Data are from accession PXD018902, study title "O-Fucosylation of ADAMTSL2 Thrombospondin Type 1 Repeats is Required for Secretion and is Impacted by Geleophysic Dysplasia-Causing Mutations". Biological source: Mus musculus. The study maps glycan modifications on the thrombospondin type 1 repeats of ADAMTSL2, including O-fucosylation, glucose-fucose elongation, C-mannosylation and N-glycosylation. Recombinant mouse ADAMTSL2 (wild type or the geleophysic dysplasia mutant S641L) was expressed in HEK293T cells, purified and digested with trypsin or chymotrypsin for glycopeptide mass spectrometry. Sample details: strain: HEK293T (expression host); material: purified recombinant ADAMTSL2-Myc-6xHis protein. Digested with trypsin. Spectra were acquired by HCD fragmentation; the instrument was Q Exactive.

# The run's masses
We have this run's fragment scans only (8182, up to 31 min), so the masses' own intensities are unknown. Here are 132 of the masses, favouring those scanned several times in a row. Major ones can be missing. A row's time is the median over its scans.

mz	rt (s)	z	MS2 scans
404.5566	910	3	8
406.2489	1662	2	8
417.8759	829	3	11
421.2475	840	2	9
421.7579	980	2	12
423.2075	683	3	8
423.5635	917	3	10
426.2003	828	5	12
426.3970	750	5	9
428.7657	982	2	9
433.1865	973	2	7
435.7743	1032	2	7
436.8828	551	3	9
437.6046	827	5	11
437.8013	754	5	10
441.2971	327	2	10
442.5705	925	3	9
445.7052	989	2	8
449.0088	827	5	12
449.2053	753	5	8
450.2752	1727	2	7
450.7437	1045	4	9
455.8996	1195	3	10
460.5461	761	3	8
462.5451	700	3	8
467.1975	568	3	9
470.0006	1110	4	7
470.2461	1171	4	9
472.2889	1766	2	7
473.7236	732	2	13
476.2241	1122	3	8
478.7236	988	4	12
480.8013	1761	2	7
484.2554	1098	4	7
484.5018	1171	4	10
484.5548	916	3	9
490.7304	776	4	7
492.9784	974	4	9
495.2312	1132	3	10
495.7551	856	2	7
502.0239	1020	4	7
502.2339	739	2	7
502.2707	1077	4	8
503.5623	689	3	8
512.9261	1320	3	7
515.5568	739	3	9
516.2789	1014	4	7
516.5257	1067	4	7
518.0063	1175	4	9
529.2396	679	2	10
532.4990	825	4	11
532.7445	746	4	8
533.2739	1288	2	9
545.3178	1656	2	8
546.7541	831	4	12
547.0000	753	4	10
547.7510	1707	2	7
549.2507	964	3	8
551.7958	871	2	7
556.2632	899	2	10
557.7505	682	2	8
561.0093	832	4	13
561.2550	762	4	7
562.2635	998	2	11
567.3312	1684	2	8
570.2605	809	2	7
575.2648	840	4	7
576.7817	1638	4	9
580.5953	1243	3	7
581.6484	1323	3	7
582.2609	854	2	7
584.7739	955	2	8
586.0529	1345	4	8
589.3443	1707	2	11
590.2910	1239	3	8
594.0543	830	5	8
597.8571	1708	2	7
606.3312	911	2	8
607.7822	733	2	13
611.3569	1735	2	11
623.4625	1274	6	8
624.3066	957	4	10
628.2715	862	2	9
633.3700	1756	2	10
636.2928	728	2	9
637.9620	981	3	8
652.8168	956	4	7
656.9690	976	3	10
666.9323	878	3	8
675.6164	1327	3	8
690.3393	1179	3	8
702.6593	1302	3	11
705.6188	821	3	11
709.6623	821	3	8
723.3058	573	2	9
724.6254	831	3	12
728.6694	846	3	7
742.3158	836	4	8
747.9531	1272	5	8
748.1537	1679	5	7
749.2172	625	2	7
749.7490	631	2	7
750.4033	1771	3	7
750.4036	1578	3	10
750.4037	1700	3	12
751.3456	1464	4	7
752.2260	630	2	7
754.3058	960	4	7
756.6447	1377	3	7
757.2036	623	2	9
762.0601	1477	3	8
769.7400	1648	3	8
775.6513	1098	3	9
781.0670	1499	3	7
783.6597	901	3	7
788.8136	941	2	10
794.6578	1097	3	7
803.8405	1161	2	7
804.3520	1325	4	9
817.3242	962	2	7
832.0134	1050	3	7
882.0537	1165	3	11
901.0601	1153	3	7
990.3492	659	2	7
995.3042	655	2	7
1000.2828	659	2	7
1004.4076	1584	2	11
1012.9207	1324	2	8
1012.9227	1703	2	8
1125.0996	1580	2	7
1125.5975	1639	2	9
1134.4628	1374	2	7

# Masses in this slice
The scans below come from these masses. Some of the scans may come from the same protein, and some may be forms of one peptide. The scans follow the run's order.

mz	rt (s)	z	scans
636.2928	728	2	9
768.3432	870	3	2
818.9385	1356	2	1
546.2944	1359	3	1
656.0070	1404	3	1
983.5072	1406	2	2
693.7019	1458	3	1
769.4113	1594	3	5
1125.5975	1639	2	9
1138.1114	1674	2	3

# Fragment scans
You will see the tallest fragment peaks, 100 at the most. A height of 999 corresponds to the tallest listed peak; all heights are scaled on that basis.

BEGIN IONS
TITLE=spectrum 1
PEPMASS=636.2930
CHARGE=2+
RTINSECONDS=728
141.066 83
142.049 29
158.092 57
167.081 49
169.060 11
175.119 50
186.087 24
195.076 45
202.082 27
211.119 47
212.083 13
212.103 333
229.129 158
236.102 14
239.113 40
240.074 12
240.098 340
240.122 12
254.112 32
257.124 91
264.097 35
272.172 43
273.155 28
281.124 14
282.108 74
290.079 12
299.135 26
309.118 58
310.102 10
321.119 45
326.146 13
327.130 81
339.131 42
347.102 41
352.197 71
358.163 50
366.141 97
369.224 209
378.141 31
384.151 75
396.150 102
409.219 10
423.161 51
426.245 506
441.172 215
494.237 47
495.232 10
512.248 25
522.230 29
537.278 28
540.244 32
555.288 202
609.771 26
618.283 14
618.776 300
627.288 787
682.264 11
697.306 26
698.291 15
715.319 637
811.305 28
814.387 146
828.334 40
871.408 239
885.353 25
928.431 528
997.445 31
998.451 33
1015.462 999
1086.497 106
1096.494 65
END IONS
Fragment ions:
175.119  y1 +R
272.172  y2 +P
369.224  y3 +P
426.245  y4 +G
555.288  y5 +E
715.319  y6 +C(+57.02)
358.163  y6++
814.387  y7 +V
871.408  y8 +G
928.431  y9 +G
1015.462  y10 +S
1086.497  y11 +A
186.087  b1 +(+57.02)-Q
257.124  b2 +A
352.197  y3-NH3
409.219  y4-NH3
537.278  y5-H2O
697.306  y6-H2O
698.291  y6-NH3
997.445  y10-H2O
239.113  b2-H2O
240.098  b2-NH3
326.146  b3-H2O
327.130  b3-NH3
384.151  b4-NH3
441.172  b5-NH3
540.244  b6-NH3
828.334  b8-H2O
885.353  b9-H2O
158.092  a1
229.129  a2
627.288  parent-H2O++
202.082  SGG internal
290.079  C(+57.02)E internal
347.102  C(+57.02)EG internal
998.451  y10-H2O isotope
Leading candidate: (+57.02)-QASGGVC(+57.02)EGPPR
Match probability: 0.50
Not ruled out: anything else (prob. 0.50)

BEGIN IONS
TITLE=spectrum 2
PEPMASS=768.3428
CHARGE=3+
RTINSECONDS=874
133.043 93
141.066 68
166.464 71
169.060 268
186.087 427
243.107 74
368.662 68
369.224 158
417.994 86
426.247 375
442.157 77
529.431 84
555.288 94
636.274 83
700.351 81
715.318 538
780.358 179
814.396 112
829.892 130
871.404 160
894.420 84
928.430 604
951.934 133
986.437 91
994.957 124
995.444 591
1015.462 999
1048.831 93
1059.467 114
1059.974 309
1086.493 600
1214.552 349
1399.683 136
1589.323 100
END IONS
Fragment ions:
369.224  y3 +PPR
426.247  y4 +G
555.288  y5 +E
715.318  y6 +C(+57.02)
814.396  y7 +V
871.404  y8 +G
928.430  y9 +G
1015.462  y10 +S
1086.493  y11 +A
1214.552  y12 +Q
1399.683  y13 +K(+57.02)
700.351  y13++
780.358  y14++ +C(+57.02)
829.892  y15++ +V
894.420  y16++ +E
994.957  y18++ +SN
1059.467  y19++ +E
186.087  b2 +GQ
986.437  y18-NH3++
169.060  b2-NH3
636.274  b11-NH3++
133.043  Imm-C(cam)
Leading candidate: GQESNEVC(+57.02)K(+57.02)QASGGVC(+57.02)EGPPR
Match probability: 0.90

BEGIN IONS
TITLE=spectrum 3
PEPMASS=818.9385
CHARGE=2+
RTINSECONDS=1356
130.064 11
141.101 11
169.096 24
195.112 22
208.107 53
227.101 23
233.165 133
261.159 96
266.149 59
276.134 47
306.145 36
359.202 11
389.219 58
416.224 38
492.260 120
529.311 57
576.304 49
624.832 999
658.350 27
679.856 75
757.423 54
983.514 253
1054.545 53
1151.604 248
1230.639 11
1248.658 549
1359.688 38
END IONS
Fragment ions:
359.202  y3 +PSR
416.224  y4 +G
529.311  y5 +L
658.350  y6 +E
757.423  y7 +V
983.514  y9 +PE
492.260  y9++
1054.545  y10 +A
1151.604  y11 +P
576.304  y11++
1248.658  y12 +P
624.832  y12++
261.159  b2 +LF
389.219  b3 +Q
1230.639  y12-H2O
1359.688  y13-NH3
679.856  y13-H2O++
233.165  a2
141.101  PA-CO internal
169.096  PA internal
195.112  PP internal
227.101  PE internal
266.149  PPA internal
276.134  FQ internal
Leading candidate: LFQPPAPEVELGPSR
Match probability: 0.99

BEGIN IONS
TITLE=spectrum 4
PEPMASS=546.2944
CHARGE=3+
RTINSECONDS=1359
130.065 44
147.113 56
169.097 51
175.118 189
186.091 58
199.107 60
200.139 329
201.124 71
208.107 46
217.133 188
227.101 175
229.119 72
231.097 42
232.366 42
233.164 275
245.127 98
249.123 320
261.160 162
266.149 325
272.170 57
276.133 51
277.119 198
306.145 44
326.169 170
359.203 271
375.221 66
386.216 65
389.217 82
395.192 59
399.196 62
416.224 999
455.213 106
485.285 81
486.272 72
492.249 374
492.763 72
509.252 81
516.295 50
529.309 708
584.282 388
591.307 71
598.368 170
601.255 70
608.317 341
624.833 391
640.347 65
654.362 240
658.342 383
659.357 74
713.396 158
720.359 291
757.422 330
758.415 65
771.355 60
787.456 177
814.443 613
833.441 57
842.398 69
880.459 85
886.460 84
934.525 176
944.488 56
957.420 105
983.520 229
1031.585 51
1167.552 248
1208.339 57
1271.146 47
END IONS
Same neutral mass as scan 3, in a different charge state and at about the same time. The peaks in common include scan 3's b3, y3, y4, y5, y6, y7, y9 and y12++.
Fragment ions:
175.118  y1 +R
359.203  y3 +PS
416.224  y4 +G
529.309  y5 +L
658.342  y6 +E
757.422  y7 +V
886.460  y8 +E
983.520  y9 +P
624.833  y12++ +PPA
261.160  b2 +LF
389.217  b3 +Q
486.272  b4 +P
654.362  b6 +PA
880.459  b8 +PE
245.127  y2-NH3
399.196  y4-NH3
640.347  y6-H2O
233.164  a2
169.097  PA internal
199.107  PE-CO internal
201.124  EV-CO internal
227.101  PE internal
229.119  EV internal
266.149  PPA internal
276.133  FQ internal
326.169  PEV internal
395.192  PAPE internal
455.213  PEVE internal
492.249  PPAPE internal
Leading candidate: LFQPPAPEVELGPSR
Match probability: 0.99

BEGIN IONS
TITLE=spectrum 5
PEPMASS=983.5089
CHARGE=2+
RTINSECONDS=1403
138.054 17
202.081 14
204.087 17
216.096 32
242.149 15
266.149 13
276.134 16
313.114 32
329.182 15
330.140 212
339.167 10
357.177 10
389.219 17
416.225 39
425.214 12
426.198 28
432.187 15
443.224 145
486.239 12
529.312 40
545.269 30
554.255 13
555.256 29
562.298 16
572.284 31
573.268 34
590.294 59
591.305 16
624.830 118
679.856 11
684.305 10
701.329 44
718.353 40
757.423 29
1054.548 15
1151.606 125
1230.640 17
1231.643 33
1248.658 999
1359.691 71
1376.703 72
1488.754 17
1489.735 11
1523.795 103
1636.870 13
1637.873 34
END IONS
Against scan 3, the neutral mass is about 329.14 Da heavier. Recurring here: scan 3's y4, y5, y7, y10, y11, y12 and y12++. Moved by the same mass: scan 3's b2 to 590.294 (b5 here), b3 to 718.353 (b6 here).
Fragment ions:
416.225  y4
529.312  y5 +L
757.423  y7 +VE
1054.548  y10 +APE
1151.606  y11 +P
1248.658  y12 +P
624.830  y12++
1376.703  y13 +Q
1523.795  y14 +F
1636.870  y15 +L
202.081  b2 +NS
330.140  b3 +Q
443.224  b4 +L
590.294  b5 +F
718.353  b6 +Q
1230.640  y12-H2O
1231.643  y12-NH3
1359.691  y13-NH3
679.856  y13-H2O++
313.114  b3-NH3
425.214  b4-H2O
426.198  b4-NH3
572.284  b5-H2O
573.268  b5-NH3
701.329  b6-NH3
562.298  a5
216.096  SQ internal
242.149  QL internal
266.149  PPA internal
276.134  FQ internal
329.182  SQL internal
389.219  QLF internal
Leading candidate: NSQLFQPPAPEVELGPSR
Match probability: 0.99

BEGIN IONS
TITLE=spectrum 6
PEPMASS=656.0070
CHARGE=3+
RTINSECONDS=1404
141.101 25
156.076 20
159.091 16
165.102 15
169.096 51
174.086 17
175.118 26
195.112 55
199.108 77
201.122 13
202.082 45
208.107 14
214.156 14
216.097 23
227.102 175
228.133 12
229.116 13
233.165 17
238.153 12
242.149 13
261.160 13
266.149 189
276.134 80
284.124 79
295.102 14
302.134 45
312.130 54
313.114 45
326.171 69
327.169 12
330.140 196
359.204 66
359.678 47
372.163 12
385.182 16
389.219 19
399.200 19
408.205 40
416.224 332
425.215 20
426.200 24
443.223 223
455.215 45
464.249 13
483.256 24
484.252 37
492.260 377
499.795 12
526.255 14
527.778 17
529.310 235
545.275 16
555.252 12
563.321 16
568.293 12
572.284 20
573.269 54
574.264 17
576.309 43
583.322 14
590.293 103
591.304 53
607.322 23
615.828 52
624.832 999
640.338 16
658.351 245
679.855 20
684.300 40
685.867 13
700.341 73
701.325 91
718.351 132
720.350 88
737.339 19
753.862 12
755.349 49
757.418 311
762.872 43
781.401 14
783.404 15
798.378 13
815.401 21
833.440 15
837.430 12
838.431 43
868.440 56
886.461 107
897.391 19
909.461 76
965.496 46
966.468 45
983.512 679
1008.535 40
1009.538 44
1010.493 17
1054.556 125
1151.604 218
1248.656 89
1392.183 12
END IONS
The same neutral mass as scan 5, in a different charge state and at about the same time. The peaks in common include scan 5's b6, y4, y5, y7, y10, y11, y12 and y12++.
Fragment ions:
175.118  y1 +R
359.204  y3 +PS
416.224  y4 +G
529.310  y5 +L
658.351  y6 +E
757.418  y7 +V
886.461  y8 +E
492.260  y9++ +P
1054.556  y10 +A
527.778  y10++
1151.604  y11 +P
576.309  y11++
1248.656  y12 +P
624.832  y12++
202.082  b2 +NS
330.140  b3 +Q
443.223  b4 +L
590.293  b5 +F
718.351  b6 +Q
815.401  b7 +P
399.200  y4-NH3
640.338  y6-H2O
483.256  y9-H2O++
615.828  y12-H2O++
679.855  y13-H2O++
312.130  b3-H2O
313.114  b3-NH3
425.215  b4-H2O
426.200  b4-NH3
572.284  b5-H2O
573.269  b5-NH3
700.341  b6-H2O
701.325  b6-NH3
798.378  b7-NH3
966.468  b9-NH3
174.086  a2
141.101  PA-CO internal
169.096  PA internal
195.112  PP internal
199.108  PE-CO internal
201.122  EV-CO internal
214.156  QL-CO internal
216.097  SQ internal
227.102  PE internal
229.116  EV internal
233.165  LF-CO internal
242.149  QL internal
261.160  LF internal
266.149  PPA internal
276.134  FQ internal
326.171  PEV internal
389.219  QLF internal
455.215  PEVE internal
568.293  PEVEL internal
Leading candidate: NSQLFQPPAPEVELGPSR
Match probability: 0.99

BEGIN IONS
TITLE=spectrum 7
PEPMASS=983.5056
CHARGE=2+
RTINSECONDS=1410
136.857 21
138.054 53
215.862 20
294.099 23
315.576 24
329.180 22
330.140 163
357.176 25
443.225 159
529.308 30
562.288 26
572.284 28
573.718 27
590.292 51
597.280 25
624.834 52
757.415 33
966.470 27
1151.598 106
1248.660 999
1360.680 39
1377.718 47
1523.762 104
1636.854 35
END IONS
Same neutral mass as scan 6, in a different charge state and at about the same time. Shared peaks include scan 6's b3, b4, b5, y5, y7, y11, y12 and y12++.
Fragment ions:
529.308  y5
757.415  y7 +VE
1151.598  y11
1248.660  y12 +P
624.834  y12++
1523.762  y14 +FQ
1636.854  y15 +L
330.140  b3 +NSQ
443.225  b4 +L
590.292  b5 +F
572.284  b5-H2O
966.470  b9-NH3
329.180  SQL internal
Leading candidate: NSQLFQPPAPEVELGPSR
Match probability: 0.90

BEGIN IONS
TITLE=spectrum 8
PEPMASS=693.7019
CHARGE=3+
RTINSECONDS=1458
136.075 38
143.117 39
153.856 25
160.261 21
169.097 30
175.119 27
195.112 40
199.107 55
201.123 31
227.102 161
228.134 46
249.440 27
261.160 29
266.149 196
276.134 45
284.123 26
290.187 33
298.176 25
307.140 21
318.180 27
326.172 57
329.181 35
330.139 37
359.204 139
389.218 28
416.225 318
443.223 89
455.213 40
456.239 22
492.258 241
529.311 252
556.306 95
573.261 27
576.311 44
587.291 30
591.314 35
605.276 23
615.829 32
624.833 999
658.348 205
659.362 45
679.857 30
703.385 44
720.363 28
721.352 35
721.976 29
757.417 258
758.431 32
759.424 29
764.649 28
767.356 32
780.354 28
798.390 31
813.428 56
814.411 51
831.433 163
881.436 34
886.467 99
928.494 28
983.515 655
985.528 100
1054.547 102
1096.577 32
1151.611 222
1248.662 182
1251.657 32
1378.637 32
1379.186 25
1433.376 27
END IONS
Compared with scan 5, the neutral mass is about 113.08 Da heavier. Recurring here: scan 5's y4, y5, y7, y10, y11, y12 and y12++. Moved by the same mass: scan 5's b3 to 443.223 (b4 here), b4 to 556.306 (b5 here), b5 to 703.385 (b6 here), b6 to 831.433 (b7 here).
Fragment ions:
175.119  y1 +R
359.204  y3 +PS
416.225  y4 +G
529.311  y5 +L
658.348  y6 +E
757.417  y7 +V
886.467  y8 +E
983.515  y9 +P
492.258  y9++
1054.547  y10 +A
1151.611  y11 +P
576.311  y11++
1248.662  y12 +P
624.833  y12++
228.134  b2 +LN
443.223  b4 +SQ
556.306  b5 +L
703.385  b6 +F
831.433  b7 +Q
928.494  b8 +P
1096.577  b10 +PA
615.829  y12-H2O++
679.857  y13-H2O++
813.428  b7-H2O
814.411  b7-NH3
169.097  PA internal
195.112  PP internal
199.107  PE-CO internal
227.102  PE internal
261.160  LF internal
266.149  PPA internal
276.134  FQ internal
326.172  PEV internal
329.181  SQL internal
330.139  NSQ internal
389.218  QLF internal
455.213  PEVE internal
591.314  PPAPEV internal
Leading candidate: LNSQLFQPPAPEVELGPSR
Match probability: 0.99

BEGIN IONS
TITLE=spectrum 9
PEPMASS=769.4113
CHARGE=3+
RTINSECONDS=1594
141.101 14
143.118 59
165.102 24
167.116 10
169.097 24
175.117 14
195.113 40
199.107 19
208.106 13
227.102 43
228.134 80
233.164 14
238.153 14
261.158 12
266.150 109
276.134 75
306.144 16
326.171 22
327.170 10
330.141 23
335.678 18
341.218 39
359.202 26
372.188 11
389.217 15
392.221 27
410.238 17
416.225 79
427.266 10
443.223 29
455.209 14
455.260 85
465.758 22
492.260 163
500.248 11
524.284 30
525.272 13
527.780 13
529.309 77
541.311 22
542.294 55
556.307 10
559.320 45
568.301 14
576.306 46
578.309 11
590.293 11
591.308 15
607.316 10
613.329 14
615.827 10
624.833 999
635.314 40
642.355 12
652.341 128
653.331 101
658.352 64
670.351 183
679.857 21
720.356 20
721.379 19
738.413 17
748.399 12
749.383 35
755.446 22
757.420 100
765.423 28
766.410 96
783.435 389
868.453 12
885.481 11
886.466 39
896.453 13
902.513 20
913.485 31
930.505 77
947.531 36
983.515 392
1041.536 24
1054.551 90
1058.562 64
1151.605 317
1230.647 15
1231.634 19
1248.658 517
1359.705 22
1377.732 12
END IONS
Relative to scan 8, the neutral mass is about 227.13 Da heavier. The peaks in common include that scan's y8, y9, y9++, y10, y11, y11++, y12 and y12++. Shifted by that mass: that scan's b2 to 455.260 (b4 here), b4 to 670.351 (b6 here), b5 to 783.435 (b7 here), b6 to 930.505 (b8 here), b7 to 1058.562 (b9 here).
Fragment ions:
175.117  y1 +R
359.202  y3 +PS
416.225  y4 +G
529.309  y5 +L
658.352  y6 +E
757.420  y7 +V
886.466  y8 +E
983.515  y9 +P
492.260  y9++
1054.551  y10 +A
527.780  y10++
1151.605  y11 +P
576.306  y11++
1248.658  y12 +P
624.833  y12++
228.134  b2 +(+57.02)-LG
341.218  b3 +L
455.260  b4 +N
542.294  b5 +S
670.351  b6 +Q
783.435  b7 +L
930.505  b8 +F
1058.562  b9 +Q
868.453  y8-H2O
1230.647  y12-H2O
1231.634  y12-NH3
615.827  y12-H2O++
679.857  y13-H2O++
524.284  b5-H2O
525.272  b5-NH3
652.341  b6-H2O
653.331  b6-NH3
765.423  b7-H2O
766.410  b7-NH3
913.485  b8-NH3
1041.536  b9-NH3
143.118  a1
427.266  a4
642.355  a6
755.446  a7
902.513  a8
141.101  PA-CO internal
167.116  PP-CO internal
169.097  PA internal
195.113  PP internal
199.107  PE-CO internal
227.102  PE internal
233.164  LF-CO internal
261.158  LF internal
266.150  PPA internal
276.134  FQ internal
326.171  PEV internal
330.141  NSQ internal
372.188  GLNS internal
389.217  QLF internal
443.223  LNSQ internal
568.301  PEVEL internal
Leading candidate: (+57.02)-LGLNSQLFQPPAPEVELGPSR
Match probability: 0.60
Not ruled out: anything else (prob. 0.40)

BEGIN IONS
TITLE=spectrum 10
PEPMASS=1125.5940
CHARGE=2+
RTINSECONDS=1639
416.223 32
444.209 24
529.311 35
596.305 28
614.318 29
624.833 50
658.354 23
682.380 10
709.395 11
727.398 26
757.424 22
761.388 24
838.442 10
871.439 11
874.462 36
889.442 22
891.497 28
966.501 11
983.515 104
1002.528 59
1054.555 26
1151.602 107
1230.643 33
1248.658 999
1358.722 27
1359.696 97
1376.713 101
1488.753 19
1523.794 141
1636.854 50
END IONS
Against scan 8, the neutral mass is about 171.09 Da heavier. The peaks in common include scan 8's y5, y6, y7, y9, y10, y11, y12 and y12++. Moved by the same mass: that scan's b4 to 614.318 (b6 here), b5 to 727.398 (b7 here), b6 to 874.462 (b8 here), b7 to 1002.528 (b9 here).
Fragment ions:
416.223  y4
529.311  y5 +L
658.354  y6 +E
757.424  y7 +V
983.515  y9 +PE
1054.555  y10 +A
1151.602  y11 +P
1248.658  y12 +P
624.833  y12++
1376.713  y13 +Q
1523.794  y14 +F
1636.854  y15 +L
614.318  b6
727.398  b7 +L
874.462  b8 +F
1002.528  b9 +Q
966.501  y9-NH3
1230.643  y12-H2O
1358.722  y13-H2O
1359.696  y13-NH3
596.305  b6-H2O
709.395  b7-H2O
444.209  LN(+0.98)SQ internal
Leading candidate: LGLN(+0.98)SQLFQPPAPEVELGPSR
Match probability: 0.80
Not ruled out: LGLNSQ(+0.98)LFQPPAPEVELGPSR (prob. 0.20)
Localization is not certain.

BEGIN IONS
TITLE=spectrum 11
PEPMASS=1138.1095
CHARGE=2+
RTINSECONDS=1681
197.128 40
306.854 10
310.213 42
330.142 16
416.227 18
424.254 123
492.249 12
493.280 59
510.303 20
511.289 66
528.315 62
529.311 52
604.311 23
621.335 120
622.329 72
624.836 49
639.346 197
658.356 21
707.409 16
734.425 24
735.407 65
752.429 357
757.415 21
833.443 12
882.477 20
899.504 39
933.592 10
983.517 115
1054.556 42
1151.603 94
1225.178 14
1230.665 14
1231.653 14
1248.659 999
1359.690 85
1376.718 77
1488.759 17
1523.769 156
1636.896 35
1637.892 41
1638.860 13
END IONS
Relative to scan 8, the neutral mass is about 196.12 Da heavier. Shared peaks include that scan's y5, y6, y7, y9, y10, y11, y12 and y12++. Moved by the same mass: that scan's b2 to 424.254 (b4 here), b4 to 639.346 (b6 here), b5 to 752.429 (b7 here), b6 to 899.504 (b8 here).
Fragment ions:
416.227  y4
529.311  y5 +L
658.356  y6 +E
757.415  y7 +V
983.517  y9 +PE
1054.556  y10 +A
1151.603  y11 +P
1248.659  y12 +P
624.836  y12++
1376.718  y13 +Q
1523.769  y14 +F
1636.896  y15 +L
197.128  b2 +(+26.02)-LG
310.213  b3 +L
424.254  b4 +N
511.289  b5 +S
639.346  b6 +Q
752.429  b7 +L
899.504  b8 +F
1230.665  y12-H2O
1231.653  y12-NH3
1359.690  y13-NH3
493.280  b5-H2O
621.335  b6-H2O
622.329  b6-NH3
734.425  b7-H2O
735.407  b7-NH3
882.477  b8-NH3
330.142  NSQ internal
492.249  PPAPE internal
1637.892  y15 isotope
Leading candidate: (+26.02)-LGLNSQLFQPPAPEVELGPSR
Match probability: 0.85
Not ruled out: anything else (prob. 0.15)

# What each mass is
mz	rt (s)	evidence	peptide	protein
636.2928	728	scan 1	(+57.02)-QASGGVC(+57.02)EGPPR (uncertain)	Adamtsl2, if the peptide is right
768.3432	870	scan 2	GQESNEVC(+57.02)K(+57.02)QASGGVC(+57.02)EGPPR	Adamtsl2
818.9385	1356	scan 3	LFQPPAPEVELGPSR	Adamtsl2
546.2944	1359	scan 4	LFQPPAPEVELGPSR	Adamtsl2
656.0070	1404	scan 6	NSQLFQPPAPEVELGPSR	Adamtsl2
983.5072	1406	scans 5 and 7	NSQLFQPPAPEVELGPSR	Adamtsl2
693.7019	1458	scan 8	LNSQLFQPPAPEVELGPSR	Adamtsl2
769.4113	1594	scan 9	(+57.02)-LGLNSQLFQPPAPEVELGPSR (uncertain)	Adamtsl2, if the peptide is right
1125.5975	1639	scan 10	LGLN(+0.98)SQLFQPPAPEVELGPSR (site uncertain)	Adamtsl2
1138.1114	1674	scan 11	(+26.02)-LGLNSQLFQPPAPEVELGPSR	Adamtsl2

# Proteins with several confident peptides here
- Scans 2, 3, 4, 5, 6, 7, 8, 10 and 11: 5 peptides of ADAMTS-like protein 2 (Adamtsl2, Q7TSK7). These scans cover residues 386-427 of its 957 residues. Scans 1 and 9 may belong here too.